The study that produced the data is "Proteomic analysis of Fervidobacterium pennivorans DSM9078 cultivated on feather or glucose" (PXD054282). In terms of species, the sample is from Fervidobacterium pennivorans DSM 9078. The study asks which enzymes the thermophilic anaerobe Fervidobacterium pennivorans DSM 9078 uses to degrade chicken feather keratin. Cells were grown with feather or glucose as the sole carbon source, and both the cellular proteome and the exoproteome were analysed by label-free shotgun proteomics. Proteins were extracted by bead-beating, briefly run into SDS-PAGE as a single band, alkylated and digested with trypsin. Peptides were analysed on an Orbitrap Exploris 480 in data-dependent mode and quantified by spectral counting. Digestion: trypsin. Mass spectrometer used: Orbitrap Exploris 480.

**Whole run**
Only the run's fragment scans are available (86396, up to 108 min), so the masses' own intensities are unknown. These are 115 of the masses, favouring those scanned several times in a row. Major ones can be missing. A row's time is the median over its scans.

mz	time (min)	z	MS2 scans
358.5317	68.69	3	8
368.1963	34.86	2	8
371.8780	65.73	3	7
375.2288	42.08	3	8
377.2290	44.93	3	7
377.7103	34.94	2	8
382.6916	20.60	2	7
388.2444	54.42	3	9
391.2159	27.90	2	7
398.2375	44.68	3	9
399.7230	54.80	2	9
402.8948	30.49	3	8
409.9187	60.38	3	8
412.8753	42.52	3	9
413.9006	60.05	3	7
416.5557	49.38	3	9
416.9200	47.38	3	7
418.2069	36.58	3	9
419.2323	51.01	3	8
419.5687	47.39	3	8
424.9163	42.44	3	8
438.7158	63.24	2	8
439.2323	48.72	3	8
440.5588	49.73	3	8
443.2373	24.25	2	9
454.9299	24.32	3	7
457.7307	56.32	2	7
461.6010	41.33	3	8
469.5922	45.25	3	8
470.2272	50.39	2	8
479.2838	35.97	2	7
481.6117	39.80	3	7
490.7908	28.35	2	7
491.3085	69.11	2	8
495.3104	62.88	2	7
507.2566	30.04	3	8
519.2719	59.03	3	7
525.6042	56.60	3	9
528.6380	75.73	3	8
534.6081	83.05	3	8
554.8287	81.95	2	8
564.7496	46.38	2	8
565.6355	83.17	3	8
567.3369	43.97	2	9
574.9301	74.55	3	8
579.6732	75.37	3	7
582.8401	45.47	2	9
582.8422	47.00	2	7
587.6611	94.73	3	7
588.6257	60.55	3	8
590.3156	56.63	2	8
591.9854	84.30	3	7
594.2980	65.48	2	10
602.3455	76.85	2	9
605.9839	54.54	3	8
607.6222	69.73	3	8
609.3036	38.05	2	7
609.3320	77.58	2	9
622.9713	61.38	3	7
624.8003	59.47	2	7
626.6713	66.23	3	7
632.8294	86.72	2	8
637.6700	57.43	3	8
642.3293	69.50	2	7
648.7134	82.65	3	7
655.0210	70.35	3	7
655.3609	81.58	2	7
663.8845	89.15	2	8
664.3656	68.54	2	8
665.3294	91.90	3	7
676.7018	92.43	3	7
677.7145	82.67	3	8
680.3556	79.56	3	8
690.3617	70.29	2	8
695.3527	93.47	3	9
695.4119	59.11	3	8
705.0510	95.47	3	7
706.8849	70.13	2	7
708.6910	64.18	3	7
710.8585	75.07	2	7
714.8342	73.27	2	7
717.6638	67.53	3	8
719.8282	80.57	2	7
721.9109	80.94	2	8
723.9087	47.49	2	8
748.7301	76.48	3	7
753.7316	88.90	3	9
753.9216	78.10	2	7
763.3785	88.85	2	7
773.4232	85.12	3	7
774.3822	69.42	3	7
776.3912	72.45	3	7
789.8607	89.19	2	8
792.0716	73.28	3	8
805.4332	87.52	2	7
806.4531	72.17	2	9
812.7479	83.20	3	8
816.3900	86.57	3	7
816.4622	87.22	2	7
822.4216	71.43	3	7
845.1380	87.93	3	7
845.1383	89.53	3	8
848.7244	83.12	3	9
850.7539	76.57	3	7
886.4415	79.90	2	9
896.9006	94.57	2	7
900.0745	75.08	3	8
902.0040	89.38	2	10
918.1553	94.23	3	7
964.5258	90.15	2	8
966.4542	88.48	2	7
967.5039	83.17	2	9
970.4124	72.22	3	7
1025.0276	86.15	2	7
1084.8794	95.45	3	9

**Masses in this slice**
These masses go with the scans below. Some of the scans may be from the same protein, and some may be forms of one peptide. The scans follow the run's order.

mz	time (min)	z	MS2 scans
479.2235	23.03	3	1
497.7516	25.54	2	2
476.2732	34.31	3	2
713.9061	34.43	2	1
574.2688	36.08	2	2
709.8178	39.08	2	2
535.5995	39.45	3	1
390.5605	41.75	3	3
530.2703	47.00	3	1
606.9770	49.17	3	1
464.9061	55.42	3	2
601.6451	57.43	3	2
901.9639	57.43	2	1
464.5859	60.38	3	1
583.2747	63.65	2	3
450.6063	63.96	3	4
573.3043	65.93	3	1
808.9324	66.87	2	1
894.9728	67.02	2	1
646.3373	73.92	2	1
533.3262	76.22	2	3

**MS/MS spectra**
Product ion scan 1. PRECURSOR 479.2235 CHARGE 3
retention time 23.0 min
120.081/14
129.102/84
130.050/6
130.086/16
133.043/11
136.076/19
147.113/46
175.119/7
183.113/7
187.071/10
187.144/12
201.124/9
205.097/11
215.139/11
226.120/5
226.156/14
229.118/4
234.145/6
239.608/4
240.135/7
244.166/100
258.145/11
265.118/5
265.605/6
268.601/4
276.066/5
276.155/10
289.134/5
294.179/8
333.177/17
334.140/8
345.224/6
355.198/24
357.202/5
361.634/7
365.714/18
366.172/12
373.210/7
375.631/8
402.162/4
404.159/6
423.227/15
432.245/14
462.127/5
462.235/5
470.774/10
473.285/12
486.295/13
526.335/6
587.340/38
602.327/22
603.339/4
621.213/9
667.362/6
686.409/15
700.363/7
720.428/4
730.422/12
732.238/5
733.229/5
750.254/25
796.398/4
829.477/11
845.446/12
Interpretation: C(cam)KDC(cam)GEVTLEPK 99%
Identified fragments: 129.102 -> y1-H2O | 130.086 -> y1-NH3 | 133.043 -> a1 | 147.113 -> y1 | 183.113 -> int. VT-H2O | 187.071 -> int. GE | 187.144 -> int. TL-CO | 201.124 -> int. VT | 215.139 -> int. TL | 226.156 -> y2-H2O | 229.118 -> int. EV | 244.166 -> y2 | 276.066 -> int. DC(cam) | 289.134 -> b2 | 355.198 -> y3-H2O | 373.210 -> y3 | 375.631 -> b6++ | 404.159 -> b3 | 462.127 -> int. DC(cam)GE | 486.295 -> y4 | 587.340 -> y5 | 621.213 -> b5 | 686.409 -> y6 | 732.238 -> b6-H2O | 733.229 -> b6-NH3 | 750.254 -> b6

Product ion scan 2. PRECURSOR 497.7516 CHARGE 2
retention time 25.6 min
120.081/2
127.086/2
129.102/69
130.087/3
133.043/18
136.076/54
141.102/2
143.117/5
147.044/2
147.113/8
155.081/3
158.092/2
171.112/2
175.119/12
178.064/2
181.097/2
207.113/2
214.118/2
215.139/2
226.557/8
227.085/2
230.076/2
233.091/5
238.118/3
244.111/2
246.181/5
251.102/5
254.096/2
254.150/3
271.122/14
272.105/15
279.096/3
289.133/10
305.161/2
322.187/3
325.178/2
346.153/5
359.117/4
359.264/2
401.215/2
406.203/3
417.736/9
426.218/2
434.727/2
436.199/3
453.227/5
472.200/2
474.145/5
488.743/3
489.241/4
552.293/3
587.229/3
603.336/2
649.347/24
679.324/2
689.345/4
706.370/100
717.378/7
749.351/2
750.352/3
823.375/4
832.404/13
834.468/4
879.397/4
Interpretation: C(cam)KGPVMFR 99%
Identified fragments: 120.081 -> imm F | 127.086 -> int. GP-CO | 133.043 -> a1 | 155.081 -> int. GP | 158.092 -> y1-NH3 | 175.119 -> y1 | 254.150 -> int. GPV | 271.122 -> b2-H2O | 272.105 -> b2-NH3 | 289.133 -> b2 | 305.161 -> y2-NH3 | 322.187 -> y2 | 325.178 -> y5++ | 346.153 -> b3 | 417.736 -> y7++ | 436.199 -> y3-NH3 | 453.227 -> y3 | 488.743 -> parent-H2O++ | 489.241 -> parent-NH3++ | 552.293 -> y4 | 649.347 -> y5 | 689.345 -> y6-NH3 | 706.370 -> y6 | 834.468 -> y7
Likely also present: YDNDEIVK (2+), giving 147.113 -> y1 | 246.181 -> y2 | 279.096 -> b2 | 359.264 -> y3 | 603.336 -> y5 | 717.378 -> y6 | 832.404 -> y7

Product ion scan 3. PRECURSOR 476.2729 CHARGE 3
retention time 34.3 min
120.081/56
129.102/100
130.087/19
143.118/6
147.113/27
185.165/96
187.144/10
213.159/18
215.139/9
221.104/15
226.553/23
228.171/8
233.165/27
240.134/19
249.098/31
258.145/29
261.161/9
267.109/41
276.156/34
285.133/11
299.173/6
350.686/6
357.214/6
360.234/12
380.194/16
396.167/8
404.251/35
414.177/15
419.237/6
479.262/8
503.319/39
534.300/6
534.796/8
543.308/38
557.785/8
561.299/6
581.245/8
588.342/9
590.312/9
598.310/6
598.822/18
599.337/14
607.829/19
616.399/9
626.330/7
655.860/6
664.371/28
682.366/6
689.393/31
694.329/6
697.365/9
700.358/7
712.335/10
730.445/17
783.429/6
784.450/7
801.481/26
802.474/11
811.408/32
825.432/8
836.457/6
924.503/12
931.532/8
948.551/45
Interpretation: VIEHFANIVKEK 99%
Identified fragments: 120.081 -> imm F | 129.102 -> y1-H2O | 130.087 -> y1-NH3 | 147.113 -> y1 | 185.165 -> a2 | 213.159 -> b2 | 228.171 -> int. VK | 240.134 -> b4++ | 249.098 -> int. EH-H2O | 258.145 -> y2-H2O | 267.109 -> int. EH | 276.156 -> y2 | 285.133 -> int. HF | 299.173 -> int. ANI | 357.214 -> y6-NH3++ | 380.194 -> int. IEH | 396.167 -> int. EHF-H2O | 404.251 -> y3 | 414.177 -> int. EHF | 479.262 -> b4 | 503.319 -> y4 | 534.300 -> y9-H2O++ | 534.796 -> y9-NH3++ | 543.308 -> y9++ | 598.822 -> y10-H2O++ | 607.829 -> y10++ | 616.399 -> y5 | 626.330 -> b5 | 655.860 -> y11-NH3++ | 664.371 -> y11++ | 697.365 -> b6 | 730.445 -> y6 | 784.450 -> y7-NH3 | 801.481 -> y7 | 811.408 -> b7 | 931.532 -> y8-NH3 | 948.551 -> y8

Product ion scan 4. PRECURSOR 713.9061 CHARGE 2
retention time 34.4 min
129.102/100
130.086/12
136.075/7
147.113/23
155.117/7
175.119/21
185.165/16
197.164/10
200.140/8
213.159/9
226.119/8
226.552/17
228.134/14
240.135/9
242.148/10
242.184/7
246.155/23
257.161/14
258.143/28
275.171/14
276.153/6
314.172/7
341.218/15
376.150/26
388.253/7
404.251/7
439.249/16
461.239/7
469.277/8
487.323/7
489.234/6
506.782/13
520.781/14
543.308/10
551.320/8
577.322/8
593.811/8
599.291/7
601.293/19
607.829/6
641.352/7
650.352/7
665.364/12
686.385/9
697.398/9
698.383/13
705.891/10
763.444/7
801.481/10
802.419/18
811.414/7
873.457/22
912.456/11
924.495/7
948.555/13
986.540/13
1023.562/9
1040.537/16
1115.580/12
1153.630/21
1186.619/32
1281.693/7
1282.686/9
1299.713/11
Same neutral mass as scan 3, in a different charge state and at about the same time. Recurring here: that scan's b7, y1, y2, y3, y7, y8, y9++ and y10++.
Interpretation: VIEHFANIVKEK 99%
Identified fragments: 129.102 -> y1-H2O | 130.086 -> y1-NH3 | 147.113 -> y1 | 185.165 -> a2 | 213.159 -> b2 | 258.143 -> y2-H2O | 276.153 -> y2 | 404.251 -> y3 | 543.308 -> y9++ | 607.829 -> y10++ | 801.481 -> y7 | 811.414 -> b7 | 924.495 -> b8 | 948.555 -> y8 | 1023.562 -> b9

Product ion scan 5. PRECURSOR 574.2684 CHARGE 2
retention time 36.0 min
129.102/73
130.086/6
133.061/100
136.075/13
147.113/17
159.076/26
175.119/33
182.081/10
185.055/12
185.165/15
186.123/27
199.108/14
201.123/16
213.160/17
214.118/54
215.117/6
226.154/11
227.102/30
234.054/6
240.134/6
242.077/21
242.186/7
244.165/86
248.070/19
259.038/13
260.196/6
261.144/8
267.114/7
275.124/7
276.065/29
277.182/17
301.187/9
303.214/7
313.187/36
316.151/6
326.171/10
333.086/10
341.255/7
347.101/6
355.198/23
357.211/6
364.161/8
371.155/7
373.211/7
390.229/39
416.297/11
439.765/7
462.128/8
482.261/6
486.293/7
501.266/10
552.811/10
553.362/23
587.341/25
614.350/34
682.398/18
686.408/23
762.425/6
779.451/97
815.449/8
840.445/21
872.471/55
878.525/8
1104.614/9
Compared with scan 1, the neutral mass is about 288.13 Da lighter. Shared peaks include that scan's y1, y2, y3, y4, y5 and y6. Shifted by that mass: that scan's b5 to 333.086 (b3 here), b6 to 462.128 (b4 here).
Interpretation: DC(cam)GEVTLEPK 99%
Identified fragments: 129.102 -> y1-H2O | 130.086 -> y1-NH3 | 147.113 -> y1 | 226.154 -> y2-H2O | 244.165 -> y2 | 248.070 -> a2 | 276.065 -> b2 | 333.086 -> b3 | 347.101 -> int. C(cam)GE | 355.198 -> y3-H2O | 373.211 -> y3 | 462.128 -> b4 | 486.293 -> y4 | 587.341 -> y5 | 686.408 -> y6 | 815.449 -> y7 | 872.471 -> y8

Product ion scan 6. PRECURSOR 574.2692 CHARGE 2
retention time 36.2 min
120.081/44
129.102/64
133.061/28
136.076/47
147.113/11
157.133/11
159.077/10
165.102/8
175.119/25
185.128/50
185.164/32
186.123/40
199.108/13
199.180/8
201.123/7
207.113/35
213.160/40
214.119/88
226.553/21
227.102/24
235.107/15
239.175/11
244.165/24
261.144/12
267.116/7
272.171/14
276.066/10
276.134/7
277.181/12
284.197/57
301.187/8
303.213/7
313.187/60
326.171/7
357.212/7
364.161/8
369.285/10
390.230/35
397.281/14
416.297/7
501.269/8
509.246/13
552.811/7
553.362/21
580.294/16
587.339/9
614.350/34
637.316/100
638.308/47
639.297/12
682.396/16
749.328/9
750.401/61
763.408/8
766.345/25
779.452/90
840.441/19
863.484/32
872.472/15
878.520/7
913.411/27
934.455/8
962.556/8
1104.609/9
The same precursor as scan 5 and at about the same time. The peaks in common include that scan's b2, y1, y2, y5 and y8.
Interpretation: DC(cam)GEVTLEPK 90%
Identified fragments: 129.102 -> y1-H2O | 147.113 -> y1 | 244.165 -> y2 | 276.066 -> b2 | 587.339 -> y5 | 872.472 -> y8

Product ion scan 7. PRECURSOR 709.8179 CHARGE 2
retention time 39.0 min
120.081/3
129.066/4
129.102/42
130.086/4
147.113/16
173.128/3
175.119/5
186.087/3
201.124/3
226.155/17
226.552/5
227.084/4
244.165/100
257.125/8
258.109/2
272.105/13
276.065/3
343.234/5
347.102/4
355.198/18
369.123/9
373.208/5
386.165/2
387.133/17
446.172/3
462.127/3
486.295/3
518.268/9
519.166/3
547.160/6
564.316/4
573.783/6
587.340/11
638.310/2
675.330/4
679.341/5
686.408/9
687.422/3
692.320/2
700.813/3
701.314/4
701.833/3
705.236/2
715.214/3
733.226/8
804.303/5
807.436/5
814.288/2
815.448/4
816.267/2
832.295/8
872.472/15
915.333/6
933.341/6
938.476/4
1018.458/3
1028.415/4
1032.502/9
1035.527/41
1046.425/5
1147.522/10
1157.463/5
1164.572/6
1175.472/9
Compared with scan 1, this peptide measures about 17.03 Da lighter. Recurring here: that scan's y1, y2, y3, y4, y5 and y6. Moved by the same mass: scan 1's b2 to 272.105, b3 to 387.133, b6 to 733.226.
Interpretation: C(pyrocam)KDC(cam)GEVTLEPK 90%
Identified fragments: 129.102 -> y1-H2O | 130.086 -> y1-NH3 | 147.113 -> y1 | 173.128 -> int. VT-CO | 201.124 -> int. VT | 226.155 -> y2-H2O | 244.165 -> y2 | 272.105 -> b2 | 276.065 -> int. DC(cam) | 347.102 -> int. C(cam)GE | 355.198 -> y3-H2O | 369.123 -> b3-H2O | 373.208 -> y3 | 387.133 -> b3 | 446.172 -> int. C(cam)GEV | 462.127 -> int. DC(cam)GE | 486.295 -> y4 | 519.166 -> a4 | 547.160 -> b4 | 587.340 -> y5 | 638.310 -> y11++ | 686.408 -> y6 | 700.813 -> parent-H2O++ | 701.314 -> parent-H2O++ isotope | 705.236 -> a6 | 715.214 -> b6-H2O | 733.226 -> b6 | 804.303 -> a7 | 814.288 -> b7-H2O | 815.448 -> y7 | 832.295 -> b7 | 872.472 -> y8 | 915.333 -> b8-H2O | 933.341 -> b8 | 1028.415 -> b9-H2O | 1032.502 -> y9 | 1046.425 -> b9 | 1147.522 -> y10 | 1157.463 -> b10-H2O | 1175.472 -> b10

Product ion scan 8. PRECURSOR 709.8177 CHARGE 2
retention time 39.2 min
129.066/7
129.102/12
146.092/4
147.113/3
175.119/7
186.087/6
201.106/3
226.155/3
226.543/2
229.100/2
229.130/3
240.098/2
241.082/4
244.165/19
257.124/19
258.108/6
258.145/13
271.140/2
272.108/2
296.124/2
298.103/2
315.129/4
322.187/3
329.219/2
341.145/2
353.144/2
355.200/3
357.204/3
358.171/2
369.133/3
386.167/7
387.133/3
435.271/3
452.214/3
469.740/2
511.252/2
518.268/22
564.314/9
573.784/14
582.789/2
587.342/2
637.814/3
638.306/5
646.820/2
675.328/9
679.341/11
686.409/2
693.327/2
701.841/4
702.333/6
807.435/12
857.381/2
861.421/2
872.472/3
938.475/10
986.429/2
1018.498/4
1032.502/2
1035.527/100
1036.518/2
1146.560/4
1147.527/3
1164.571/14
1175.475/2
Interpretation: C(pyrocam)KDC(cam)GEVTLEPK 40%
Identified fragments: 129.102 -> y1-H2O | 147.113 -> y1 | 226.155 -> y2-H2O | 244.165 -> y2 | 272.108 -> b2 | 355.200 -> y3-H2O | 387.133 -> b3 | 587.342 -> y5 | 686.409 -> y6 | 872.472 -> y8 | 1032.502 -> y9 | 1147.527 -> y10 | 1175.475 -> b10

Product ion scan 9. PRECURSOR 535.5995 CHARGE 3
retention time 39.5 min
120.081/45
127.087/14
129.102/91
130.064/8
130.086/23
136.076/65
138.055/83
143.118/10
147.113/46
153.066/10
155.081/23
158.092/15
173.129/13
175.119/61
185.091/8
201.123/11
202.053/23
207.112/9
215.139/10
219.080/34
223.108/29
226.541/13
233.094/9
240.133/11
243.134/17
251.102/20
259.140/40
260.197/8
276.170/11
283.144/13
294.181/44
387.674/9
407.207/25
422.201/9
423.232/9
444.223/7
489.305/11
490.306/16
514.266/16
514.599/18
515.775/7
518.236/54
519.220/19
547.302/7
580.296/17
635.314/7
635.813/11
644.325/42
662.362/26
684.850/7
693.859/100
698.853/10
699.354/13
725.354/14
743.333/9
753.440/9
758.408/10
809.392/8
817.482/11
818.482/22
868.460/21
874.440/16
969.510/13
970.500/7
Interpretation: AM(ox)VQERPDWTISR 99%
Identified fragments: 155.081 -> b2-CH4SO | 158.092 -> y1-NH3 | 175.119 -> y1 | 219.080 -> b2 | 514.266 -> parent-CH4SO+++ | 514.599 -> parent-CH4SO+++ isotope | 515.775 -> y8++ | 580.296 -> y9++ | 635.314 -> y10-H2O++ | 635.813 -> y10-NH3++ | 644.325 -> y10++ | 662.362 -> y5 | 684.850 -> y11-H2O++ | 693.859 -> y11++ | 874.440 -> y7

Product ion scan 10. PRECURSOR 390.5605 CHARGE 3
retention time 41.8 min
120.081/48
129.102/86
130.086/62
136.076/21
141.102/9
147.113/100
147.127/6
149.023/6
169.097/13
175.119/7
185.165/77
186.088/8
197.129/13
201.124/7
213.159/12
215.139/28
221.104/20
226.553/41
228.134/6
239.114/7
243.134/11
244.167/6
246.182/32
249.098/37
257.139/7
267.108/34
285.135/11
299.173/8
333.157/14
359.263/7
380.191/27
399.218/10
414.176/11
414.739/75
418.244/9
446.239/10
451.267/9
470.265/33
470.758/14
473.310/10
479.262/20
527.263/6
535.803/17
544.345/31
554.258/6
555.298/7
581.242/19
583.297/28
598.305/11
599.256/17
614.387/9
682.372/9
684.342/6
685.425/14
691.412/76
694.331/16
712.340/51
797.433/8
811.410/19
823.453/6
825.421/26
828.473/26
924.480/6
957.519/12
Compared with scan 3, the neutral mass is about 257.14 Da lighter. Shared peaks include that scan's b2, b4, b7 and y1. Moved by the same mass: that scan's y4 to 246.182 (y2 here), y5 to 359.263 (y3 here), y6 to 473.310 (y4 here), y7 to 544.345 (y5 here), y8 to 691.412 (y6 here).
Interpretation: VIEHFANIVK 99%
Identified fragments: 120.081 -> imm F | 129.102 -> y1-H2O | 130.086 -> y1-NH3 | 147.113 -> y1 | 185.165 -> a2 | 186.088 -> int. AN | 213.159 -> b2 | 215.139 -> int. IE-CO | 228.134 -> int. NI | 239.114 -> int. EH-CO | 243.134 -> int. IE | 246.182 -> y2 | 249.098 -> int. EH-H2O | 257.139 -> int. HF-CO | 267.108 -> int. EH | 285.135 -> int. HF | 299.173 -> int. ANI | 333.157 -> int. FAN | 359.263 -> y3 | 380.191 -> int. IEH | 414.176 -> int. EHF | 414.739 -> y7++ | 446.239 -> int. FANI | 451.267 -> a4 | 473.310 -> y4 | 479.262 -> b4 | 527.263 -> int. IEHF | 535.803 -> y9++ | 544.345 -> y5 | 691.412 -> y6 | 811.410 -> b7 | 828.473 -> y7 | 957.519 -> y8

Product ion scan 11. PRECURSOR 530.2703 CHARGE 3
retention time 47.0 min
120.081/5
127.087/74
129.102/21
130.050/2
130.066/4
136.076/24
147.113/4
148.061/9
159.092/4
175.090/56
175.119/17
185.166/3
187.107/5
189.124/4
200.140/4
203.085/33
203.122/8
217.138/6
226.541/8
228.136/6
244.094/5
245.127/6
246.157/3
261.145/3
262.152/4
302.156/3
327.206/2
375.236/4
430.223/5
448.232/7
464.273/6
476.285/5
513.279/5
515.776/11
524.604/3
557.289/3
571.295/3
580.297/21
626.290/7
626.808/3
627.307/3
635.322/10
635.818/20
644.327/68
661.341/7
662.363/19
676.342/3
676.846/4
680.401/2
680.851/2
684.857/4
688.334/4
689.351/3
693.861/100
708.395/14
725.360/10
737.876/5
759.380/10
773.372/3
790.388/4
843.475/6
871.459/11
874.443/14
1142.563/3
Relative to scan 9, the neutral mass is about 15.99 Da lighter. Shared peaks include that scan's y1, y5, y7, y8++, y9++, y10++ and y11++. Shifted by that mass: that scan's b2 to 203.085.
Interpretation: AMVQERPDWTISR 99%
Identified fragments: 159.092 -> imm W | 175.090 -> a2 | 175.119 -> y1 | 200.140 -> int. VQ-CO | 203.085 -> b2 | 228.136 -> int. VQ | 245.127 -> y2-NH3 | 262.152 -> y2 | 302.156 -> b3 | 375.236 -> y3 | 476.285 -> y4 | 513.279 -> int. VQER | 515.776 -> y8++ | 571.295 -> y9-H2O++ | 580.297 -> y9++ | 635.322 -> y10-H2O++ | 635.818 -> y10-NH3++ | 644.327 -> y10++ | 662.363 -> y5 | 684.857 -> y11-H2O++ | 693.861 -> y11++ | 759.380 -> y12++ | 874.443 -> y7 | 1142.563 -> y9-NH3

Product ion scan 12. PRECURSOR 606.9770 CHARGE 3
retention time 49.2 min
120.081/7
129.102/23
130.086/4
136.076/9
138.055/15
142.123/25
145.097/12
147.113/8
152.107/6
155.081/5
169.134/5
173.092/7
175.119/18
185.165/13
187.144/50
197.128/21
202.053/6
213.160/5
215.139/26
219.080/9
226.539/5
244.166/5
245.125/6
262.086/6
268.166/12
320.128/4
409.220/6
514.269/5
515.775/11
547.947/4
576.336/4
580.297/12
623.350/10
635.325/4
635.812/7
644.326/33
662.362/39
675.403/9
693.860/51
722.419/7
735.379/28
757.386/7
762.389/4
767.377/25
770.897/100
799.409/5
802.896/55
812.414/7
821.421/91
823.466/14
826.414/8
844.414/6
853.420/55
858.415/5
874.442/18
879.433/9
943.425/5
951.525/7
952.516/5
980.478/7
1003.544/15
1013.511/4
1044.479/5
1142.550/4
Compared with scan 9, this peptide measures about 214.13 Da heavier. Shared peaks include that scan's y1, y5, y7, y8++, y9++, y10++ and y11++.
Interpretation: ITAM(ox)VQERPDWTISR 99%
Identified fragments: 145.097 -> int. TA-CO | 155.081 -> int. TA-H2O | 173.092 -> int. TA | 175.119 -> y1 | 187.144 -> a2 | 197.128 -> b2-H2O | 215.139 -> b2 | 219.080 -> int. AM(ox) | 245.125 -> y2-NH3 | 268.166 -> b3-H2O | 320.128 -> int. TAM(ox) | 514.269 -> b5-H2O | 515.775 -> y8++ | 580.297 -> y9++ | 635.325 -> y10-H2O++ | 635.812 -> y10-NH3++ | 644.326 -> y10++ | 662.362 -> y5 | 693.860 -> y11++ | 735.379 -> y12-CH4SO++ | 767.377 -> y12++ | 770.897 -> y13-CH4SO++ | 802.896 -> y13++ | 821.421 -> y14-CH4SO++ | 844.414 -> y14-H2O++ | 853.420 -> y14++ | 874.442 -> y7 | 1013.511 -> y8-NH3 | 1142.550 -> y9-NH3
Likely also present: M(ox)NQTVTISFR (2+), giving 262.086 -> b2 | 409.220 -> y3 | 623.350 -> y5 | 722.419 -> y6 | 823.466 -> y7 | 951.525 -> y8

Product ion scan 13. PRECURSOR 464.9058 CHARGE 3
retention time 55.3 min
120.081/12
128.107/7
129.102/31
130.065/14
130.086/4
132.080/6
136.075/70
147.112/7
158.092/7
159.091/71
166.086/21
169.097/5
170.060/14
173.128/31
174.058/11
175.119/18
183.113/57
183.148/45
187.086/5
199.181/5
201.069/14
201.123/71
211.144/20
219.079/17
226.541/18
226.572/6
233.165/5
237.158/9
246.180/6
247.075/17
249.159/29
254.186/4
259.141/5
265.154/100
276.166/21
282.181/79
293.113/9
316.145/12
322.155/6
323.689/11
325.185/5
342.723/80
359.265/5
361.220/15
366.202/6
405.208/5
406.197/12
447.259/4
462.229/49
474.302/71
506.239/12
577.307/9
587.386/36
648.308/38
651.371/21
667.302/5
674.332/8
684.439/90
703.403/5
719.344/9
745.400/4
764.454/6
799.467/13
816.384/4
Interpretation: VKWYPAWGETR 99%
Identified fragments: 136.075 -> imm Y | 158.092 -> y1-NH3 | 159.091 -> imm W | 175.119 -> y1 | 211.144 -> b2-NH3 | 259.141 -> y2-NH3 | 276.166 -> y2 | 316.145 -> y5-NH3++ | 405.208 -> y3 | 462.229 -> y4 | 577.307 -> b4 | 648.308 -> y5 | 719.344 -> y6 | 745.400 -> b6
Likely also present: MDPILSVR (2+), giving 247.075 -> b2 | 361.220 -> y3 | 474.302 -> y4 | 587.386 -> y5 | 684.439 -> y6 | 799.467 -> y7

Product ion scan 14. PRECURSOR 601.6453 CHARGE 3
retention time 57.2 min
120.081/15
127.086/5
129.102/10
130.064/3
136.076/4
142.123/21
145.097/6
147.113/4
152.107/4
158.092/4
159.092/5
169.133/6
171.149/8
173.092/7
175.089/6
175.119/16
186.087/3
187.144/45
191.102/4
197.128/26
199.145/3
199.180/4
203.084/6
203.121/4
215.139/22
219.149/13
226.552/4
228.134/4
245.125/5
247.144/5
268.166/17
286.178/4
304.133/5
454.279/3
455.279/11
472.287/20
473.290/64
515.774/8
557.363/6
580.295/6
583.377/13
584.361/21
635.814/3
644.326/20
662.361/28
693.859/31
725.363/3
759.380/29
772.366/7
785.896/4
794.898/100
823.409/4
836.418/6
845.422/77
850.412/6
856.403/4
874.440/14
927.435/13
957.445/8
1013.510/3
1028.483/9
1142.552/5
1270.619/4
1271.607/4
Compared with scan 12, the neutral mass is about 16.00 Da lighter. Recurring here: scan 12's b2, y1, y5, y7, y8++, y9++, y10++ and y11++. Shifted by that mass, divided by the ion's charge: that scan's y12++ to 759.380, y13++ to 794.898, y14++ to 845.422.
Interpretation: ITAMVQERPDWTISR 99%
Identified fragments: 145.097 -> int. TA-CO | 158.092 -> y1-NH3 | 159.092 -> imm W | 173.092 -> int. TA | 175.089 -> int. AM-CO | 175.119 -> y1 | 187.144 -> a2 | 197.128 -> b2-H2O | 203.084 -> int. AM | 215.139 -> b2 | 228.134 -> int. VQ | 245.125 -> y2-NH3 | 268.166 -> b3-H2O | 286.178 -> b3 | 304.133 -> int. TAM | 515.774 -> y8++ | 580.295 -> y9++ | 635.814 -> y10-NH3++ | 644.326 -> y10++ | 662.361 -> y5 | 693.859 -> y11++ | 759.380 -> y12++ | 785.896 -> y13-H2O++ | 794.898 -> y13++ | 836.418 -> y14-H2O++ | 845.422 -> y14++ | 874.440 -> y7 | 1013.510 -> y8-NH3 | 1142.552 -> y9-NH3 | 1270.619 -> y10-NH3

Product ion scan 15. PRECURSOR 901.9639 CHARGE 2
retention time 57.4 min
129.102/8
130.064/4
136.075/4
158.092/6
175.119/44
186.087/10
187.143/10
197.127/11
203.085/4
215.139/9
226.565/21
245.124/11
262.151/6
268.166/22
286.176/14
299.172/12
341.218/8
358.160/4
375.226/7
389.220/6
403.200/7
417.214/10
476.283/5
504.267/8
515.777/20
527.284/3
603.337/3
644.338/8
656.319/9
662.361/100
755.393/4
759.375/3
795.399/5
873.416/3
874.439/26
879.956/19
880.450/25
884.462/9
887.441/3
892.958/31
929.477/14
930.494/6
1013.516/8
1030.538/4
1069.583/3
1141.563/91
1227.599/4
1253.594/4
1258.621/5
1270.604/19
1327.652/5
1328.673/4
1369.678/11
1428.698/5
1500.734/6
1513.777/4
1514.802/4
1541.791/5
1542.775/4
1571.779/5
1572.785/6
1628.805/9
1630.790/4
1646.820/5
Same neutral mass as scan 14, at another charge and at about the same time. Shared peaks include that scan's b2, b3, y1, y5, y7, y8++ and y12++.
Interpretation: ITAMVQERPDWTISR 99%
Identified fragments: 158.092 -> y1-NH3 | 175.119 -> y1 | 187.143 -> a2 | 197.127 -> b2-H2O | 203.085 -> int. AM | 215.139 -> b2 | 245.124 -> y2-NH3 | 262.151 -> y2 | 268.166 -> b3-H2O | 286.176 -> b3 | 389.220 -> a4 | 403.200 -> int. TAMV | 417.214 -> b4 | 476.283 -> y4 | 515.777 -> y8++ | 644.338 -> b6 | 662.361 -> y5 | 759.375 -> y12++ | 874.439 -> y7 | 892.958 -> parent-H2O++ | 929.477 -> b8 | 1013.516 -> y8-NH3 | 1030.538 -> y8 | 1141.563 -> b10 | 1270.604 -> y10-NH3 | 1327.652 -> b11 | 1369.678 -> y11-NH3 | 1428.698 -> b12 | 1500.734 -> y12-NH3 | 1513.777 -> a13 | 1541.791 -> b13 | 1571.779 -> y13-NH3 | 1572.785 -> y13-NH3 isotope | 1628.805 -> b14

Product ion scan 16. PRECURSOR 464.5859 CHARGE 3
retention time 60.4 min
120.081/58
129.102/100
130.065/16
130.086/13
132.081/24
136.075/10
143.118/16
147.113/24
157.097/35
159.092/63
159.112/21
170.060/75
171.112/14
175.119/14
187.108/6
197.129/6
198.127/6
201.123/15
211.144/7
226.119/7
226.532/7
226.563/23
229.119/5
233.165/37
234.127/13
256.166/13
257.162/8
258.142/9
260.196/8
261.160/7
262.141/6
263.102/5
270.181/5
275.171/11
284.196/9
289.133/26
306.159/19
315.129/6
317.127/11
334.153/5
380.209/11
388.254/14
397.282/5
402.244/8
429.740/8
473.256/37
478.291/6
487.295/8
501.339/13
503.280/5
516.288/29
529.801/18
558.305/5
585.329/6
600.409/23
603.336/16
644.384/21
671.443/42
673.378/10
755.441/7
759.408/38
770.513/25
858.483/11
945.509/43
Interpretation: WFISVDKNNLR 99%
Identified fragments: 120.081 -> imm F | 159.092 -> imm W | 175.119 -> y1 | 306.159 -> a2 | 334.153 -> b2 | 380.209 -> y6++ | 402.244 -> y3 | 429.740 -> y7++ | 473.256 -> y8++ | 516.288 -> y4 | 529.801 -> y9++ | 603.336 -> y10++ | 644.384 -> y5 | 759.408 -> y6 | 858.483 -> y7 | 945.509 -> y8

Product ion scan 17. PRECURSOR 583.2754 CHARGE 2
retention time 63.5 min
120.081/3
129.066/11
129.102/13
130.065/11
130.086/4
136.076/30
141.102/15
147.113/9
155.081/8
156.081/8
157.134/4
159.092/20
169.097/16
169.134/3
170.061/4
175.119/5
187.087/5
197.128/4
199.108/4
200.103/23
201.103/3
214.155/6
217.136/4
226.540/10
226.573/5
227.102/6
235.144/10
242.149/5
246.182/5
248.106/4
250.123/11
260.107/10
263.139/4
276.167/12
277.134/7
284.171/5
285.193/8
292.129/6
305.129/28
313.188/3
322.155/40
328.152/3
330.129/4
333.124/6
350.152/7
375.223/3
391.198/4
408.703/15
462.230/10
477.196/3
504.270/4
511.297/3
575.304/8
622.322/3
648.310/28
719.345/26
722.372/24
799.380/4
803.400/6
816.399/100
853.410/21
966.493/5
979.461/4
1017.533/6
Compared with scan 13, the neutral mass is about 227.16 Da lighter. Recurring here: that scan's y1, y2, y4, y5 and y6. Shifted by that mass: that scan's b4 to 350.152 (b2 here).
Interpretation: WYPAWGETR 99%
Identified fragments: 136.076 -> imm Y | 141.102 -> int. PA-CO | 159.092 -> imm W | 169.097 -> int. PA | 175.119 -> y1 | 276.167 -> y2 | 322.155 -> a2 | 350.152 -> b2 | 408.703 -> y7++ | 462.230 -> y4 | 648.310 -> y5 | 719.345 -> y6 | 799.380 -> y7-NH3 | 816.399 -> y7 | 979.461 -> y8
Likely also present: AGALMFAEEVK (2+), giving 129.066 -> b2 | 147.113 -> y1 | 200.103 -> b3 | 246.182 -> y2 | 313.188 -> b4 | 375.223 -> y3 | 504.270 -> y4 | 575.304 -> y5 | 722.372 -> y6 | 853.410 -> y7 | 966.493 -> y8

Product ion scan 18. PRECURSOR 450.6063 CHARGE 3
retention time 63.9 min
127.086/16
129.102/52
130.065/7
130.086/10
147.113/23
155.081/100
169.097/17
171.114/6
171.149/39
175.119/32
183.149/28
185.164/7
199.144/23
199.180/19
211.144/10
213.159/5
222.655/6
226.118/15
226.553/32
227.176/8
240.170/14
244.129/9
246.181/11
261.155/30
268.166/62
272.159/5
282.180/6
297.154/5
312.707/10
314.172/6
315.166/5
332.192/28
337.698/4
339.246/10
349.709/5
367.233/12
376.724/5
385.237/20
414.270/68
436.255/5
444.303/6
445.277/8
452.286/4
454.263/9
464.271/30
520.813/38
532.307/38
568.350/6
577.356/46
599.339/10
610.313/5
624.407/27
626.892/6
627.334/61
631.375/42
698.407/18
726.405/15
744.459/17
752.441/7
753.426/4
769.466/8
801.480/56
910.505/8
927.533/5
Interpretation: QRVWGVPIPAVK 90%
Identified fragments: 129.102 -> y1-H2O | 130.086 -> y1-NH3 | 147.113 -> y1 | 246.181 -> y2 | 312.707 -> y6++ | 314.172 -> b5++ | 414.270 -> y4 | 599.339 -> a5 | 610.313 -> b5-NH3 | 624.407 -> y6 | 627.334 -> b5 | 698.407 -> a6 | 726.405 -> b6

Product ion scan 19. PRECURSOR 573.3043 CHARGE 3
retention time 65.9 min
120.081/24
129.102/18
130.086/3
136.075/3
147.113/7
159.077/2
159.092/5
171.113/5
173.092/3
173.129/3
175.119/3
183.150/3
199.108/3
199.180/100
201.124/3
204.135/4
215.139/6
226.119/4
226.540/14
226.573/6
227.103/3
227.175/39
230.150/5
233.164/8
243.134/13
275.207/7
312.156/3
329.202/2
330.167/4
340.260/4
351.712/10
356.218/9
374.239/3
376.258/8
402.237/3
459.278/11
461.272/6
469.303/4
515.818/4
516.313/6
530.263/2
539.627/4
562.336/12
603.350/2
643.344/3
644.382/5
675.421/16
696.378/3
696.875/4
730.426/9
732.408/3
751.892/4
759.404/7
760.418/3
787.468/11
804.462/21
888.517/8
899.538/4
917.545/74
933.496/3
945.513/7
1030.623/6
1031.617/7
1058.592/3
Relative to scan 16, the neutral mass is about 326.16 Da heavier. Shared peaks include scan 16's y1, y5, y6 and y8.
Interpretation: TPQWFISVDKNNLR 65%
Identified fragments: 120.081 -> imm F | 159.092 -> imm W | 171.113 -> a2 | 175.119 -> y1 | 199.108 -> b2 | 539.627 -> y13+++ | 644.382 -> y5 | 696.378 -> y11++ | 696.875 -> y11++ isotope | 751.892 -> y12-NH3++ | 759.404 -> y6 | 760.418 -> y12++ | 945.513 -> y8 | 1058.592 -> y9

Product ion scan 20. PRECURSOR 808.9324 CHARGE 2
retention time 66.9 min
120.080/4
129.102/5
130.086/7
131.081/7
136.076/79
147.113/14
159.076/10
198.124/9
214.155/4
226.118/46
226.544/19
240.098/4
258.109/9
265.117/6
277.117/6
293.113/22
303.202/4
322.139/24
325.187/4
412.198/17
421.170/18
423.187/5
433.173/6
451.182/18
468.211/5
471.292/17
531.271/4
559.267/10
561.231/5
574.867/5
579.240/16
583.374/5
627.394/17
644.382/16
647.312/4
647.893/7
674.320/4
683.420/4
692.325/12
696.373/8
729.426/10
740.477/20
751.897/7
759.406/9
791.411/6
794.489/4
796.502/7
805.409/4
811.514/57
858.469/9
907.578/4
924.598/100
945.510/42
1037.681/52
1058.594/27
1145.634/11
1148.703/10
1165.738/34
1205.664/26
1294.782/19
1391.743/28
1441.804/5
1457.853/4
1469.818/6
Compared with scan 16, this peptide measures about 225.11 Da heavier. Recurring here: scan 16's y5, y6 and y8. Moved by the same mass: that scan's b2 to 559.267 (b4 here).
Interpretation: PQWFISVDKNNLR 99%
Identified fragments: 120.080 -> imm F | 198.124 -> a2 | 226.118 -> b2 | 412.198 -> b3 | 531.271 -> a4 | 559.267 -> b4 | 644.382 -> y5 | 696.373 -> y11++ | 751.897 -> y12-NH3++ | 759.406 -> y6 | 945.510 -> y8 | 1058.594 -> y9 | 1205.664 -> y10 | 1391.743 -> y11

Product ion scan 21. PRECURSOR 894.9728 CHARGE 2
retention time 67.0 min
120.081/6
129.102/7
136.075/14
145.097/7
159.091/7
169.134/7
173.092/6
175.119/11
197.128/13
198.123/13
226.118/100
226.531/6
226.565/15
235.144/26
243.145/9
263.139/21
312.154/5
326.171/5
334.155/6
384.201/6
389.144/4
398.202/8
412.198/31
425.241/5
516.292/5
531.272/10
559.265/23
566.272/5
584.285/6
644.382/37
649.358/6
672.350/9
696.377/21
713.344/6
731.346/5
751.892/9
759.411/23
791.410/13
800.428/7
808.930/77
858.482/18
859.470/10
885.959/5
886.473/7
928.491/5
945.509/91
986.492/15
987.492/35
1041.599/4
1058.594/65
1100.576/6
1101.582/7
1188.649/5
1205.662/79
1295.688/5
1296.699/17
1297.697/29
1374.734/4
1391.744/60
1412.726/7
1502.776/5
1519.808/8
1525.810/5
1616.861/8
Against scan 20, the neutral mass is about 172.08 Da heavier. Shared peaks include scan 20's y5, y6, y8, y9, y10, y11 and y11++. Shifted by that mass: scan 20's b2 to 398.202 (b4 here), b3 to 584.285 (b5 here), b4 to 731.346 (b6 here).
Interpretation: ATPQWFISVDKNNLR 99%
Identified fragments: 120.081 -> imm F | 145.097 -> a2 | 159.091 -> imm W | 173.092 -> b2 | 175.119 -> y1 | 198.123 -> int. PQ-CO | 226.118 -> int. PQ | 243.145 -> int. KN | 334.155 -> int. WF | 398.202 -> b4 | 412.198 -> int. PQW | 516.292 -> y4 | 559.265 -> int. PQWF | 566.272 -> b5-H2O | 584.285 -> b5 | 644.382 -> y5 | 672.350 -> int. PQWFI | 696.377 -> y11++ | 713.344 -> b6-H2O | 731.346 -> b6 | 751.892 -> y12-NH3++ | 759.411 -> y6 | 800.428 -> y13-NH3++ | 808.930 -> y13++ | 858.482 -> y7 | 885.959 -> parent-H2O++ | 886.473 -> parent-NH3++ | 928.491 -> y8-NH3 | 945.509 -> y8 | 1058.594 -> y9 | 1188.649 -> y10-NH3 | 1205.662 -> y10 | 1374.734 -> y11-NH3 | 1391.744 -> y11 | 1502.776 -> y12-NH3 | 1519.808 -> y12 | 1616.861 -> y13

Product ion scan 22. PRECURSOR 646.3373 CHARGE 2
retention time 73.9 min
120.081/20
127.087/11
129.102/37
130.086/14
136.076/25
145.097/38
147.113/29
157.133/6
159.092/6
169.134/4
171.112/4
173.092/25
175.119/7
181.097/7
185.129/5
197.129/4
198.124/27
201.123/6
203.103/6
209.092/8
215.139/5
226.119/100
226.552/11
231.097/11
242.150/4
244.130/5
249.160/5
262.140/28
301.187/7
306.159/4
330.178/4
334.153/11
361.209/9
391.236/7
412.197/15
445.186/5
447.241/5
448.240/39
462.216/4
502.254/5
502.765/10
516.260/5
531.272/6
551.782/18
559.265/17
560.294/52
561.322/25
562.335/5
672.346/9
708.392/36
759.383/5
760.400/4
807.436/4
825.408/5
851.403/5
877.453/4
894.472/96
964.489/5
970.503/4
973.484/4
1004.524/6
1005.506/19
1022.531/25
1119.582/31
Relative to scan 21, the neutral mass is about 497.27 Da lighter. Shared peaks include that scan's b2. Moved by the same mass: scan 21's y5 to 147.113 (y1 here), y6 to 262.140 (y2 here), y7 to 361.209 (y3 here), y8 to 448.240 (y4 here), y9 to 561.322 (y5 here).
Interpretation: ATPQWFISVDK 99%
Identified fragments: 120.081 -> imm F | 129.102 -> y1-H2O | 130.086 -> y1-NH3 | 145.097 -> a2 | 147.113 -> y1 | 159.092 -> imm W | 173.092 -> b2 | 198.124 -> int. PQ-CO | 201.123 -> int. IS | 226.119 -> int. PQ | 242.150 -> a3 | 244.130 -> y2-H2O | 262.140 -> y2 | 306.159 -> int. WF-CO | 334.153 -> int. WF | 361.209 -> y3 | 412.197 -> int. PQW | 447.241 -> int. WFI | 448.240 -> y4 | 462.216 -> int. QWF | 502.765 -> y8-H2O++ | 551.782 -> y9-NH3++ | 559.265 -> int. PQWF | 560.294 -> y9++ | 561.322 -> y5 | 672.346 -> int. PQWFI | 708.392 -> y6 | 759.383 -> int. PQWFIS | 877.453 -> y7-NH3 | 894.472 -> y7 | 1004.524 -> y8-H2O | 1005.506 -> y8-NH3 | 1022.531 -> y8 | 1119.582 -> y9

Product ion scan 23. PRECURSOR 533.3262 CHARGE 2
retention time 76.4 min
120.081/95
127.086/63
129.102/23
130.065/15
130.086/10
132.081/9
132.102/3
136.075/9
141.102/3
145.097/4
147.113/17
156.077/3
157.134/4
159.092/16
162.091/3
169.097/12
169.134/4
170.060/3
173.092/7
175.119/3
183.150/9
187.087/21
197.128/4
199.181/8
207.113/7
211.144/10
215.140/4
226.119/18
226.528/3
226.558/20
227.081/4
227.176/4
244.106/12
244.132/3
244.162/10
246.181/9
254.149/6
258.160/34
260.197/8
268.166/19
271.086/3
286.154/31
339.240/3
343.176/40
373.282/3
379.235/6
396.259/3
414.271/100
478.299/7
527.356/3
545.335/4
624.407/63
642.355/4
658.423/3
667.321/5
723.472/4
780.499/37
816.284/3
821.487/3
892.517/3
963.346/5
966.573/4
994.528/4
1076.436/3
Relative to scan 18, this peptide measures about 284.16 Da lighter. The peaks in common include scan 18's y1, y2, y4 and y6. Moved by the same mass: scan 18's b5 to 343.176 (b3 here).
Interpretation: VWGVPIPAVK 99%
Identified fragments: 129.102 -> y1-H2O | 130.086 -> y1-NH3 | 141.102 -> int. PA-CO | 147.113 -> y1 | 159.092 -> imm W | 169.097 -> int. PA | 169.134 -> int. VP-CO | 183.150 -> int. PI-CO | 197.128 -> int. VP | 211.144 -> int. PI | 244.106 -> int. WG | 246.181 -> y2 | 254.149 -> int. GVP | 258.160 -> a2 | 268.166 -> int. PAV | 286.154 -> b2 | 343.176 -> b3 | 379.235 -> int. PIPA | 396.259 -> y4-H2O | 414.271 -> y4 | 478.299 -> int. PIPAV | 527.356 -> y5 | 624.407 -> y6 | 723.472 -> y7 | 780.499 -> y8 | 966.573 -> y9

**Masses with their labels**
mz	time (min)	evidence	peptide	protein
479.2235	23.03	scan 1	C(cam)KDC(cam)GEVTLEPK	ileS
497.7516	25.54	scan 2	C(cam)KGPVMFR	ileS
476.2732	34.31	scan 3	VIEHFANIVKEK	ileS
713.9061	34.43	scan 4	VIEHFANIVKEK	ileS
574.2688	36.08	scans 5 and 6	DC(cam)GEVTLEPK	ileS
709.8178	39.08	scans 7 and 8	C(pyrocam)KDC(cam)GEVTLEPK	ileS
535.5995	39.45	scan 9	AM(ox)VQERPDWTISR	ileS
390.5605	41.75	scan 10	VIEHFANIVK	ileS
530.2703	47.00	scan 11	AMVQERPDWTISR	ileS
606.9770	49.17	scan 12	ITAM(ox)VQERPDWTISR	ileS
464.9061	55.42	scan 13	VKWYPAWGETR	ileS
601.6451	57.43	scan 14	ITAMVQERPDWTISR	ileS
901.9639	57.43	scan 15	ITAMVQERPDWTISR	ileS
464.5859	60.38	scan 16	WFISVDKNNLR	ileS
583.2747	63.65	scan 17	WYPAWGETR	ileS
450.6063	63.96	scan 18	QRVWGVPIPAVK	ileS
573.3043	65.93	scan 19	TPQWFISVDKNNLR (uncertain)	ileS, if the peptide is right
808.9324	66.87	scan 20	PQWFISVDKNNLR	ileS
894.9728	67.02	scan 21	ATPQWFISVDKNNLR	ileS
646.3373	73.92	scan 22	ATPQWFISVDK	ileS
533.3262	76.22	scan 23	VWGVPIPAVK	ileS

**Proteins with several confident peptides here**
- Scans 1, 2, 3, 4, 5, 6, 7, 9, 10, 11, 12, 13, 14, 15, 16, 17, 18, 20, 21, 22 and 23: 15 peptides of Isoleucine--tRNA ligase (ileS, Q9XDB4). These scans cover residues 393-415 and 425-486 of its 912 residues. Scans 8 and 19 may belong here too.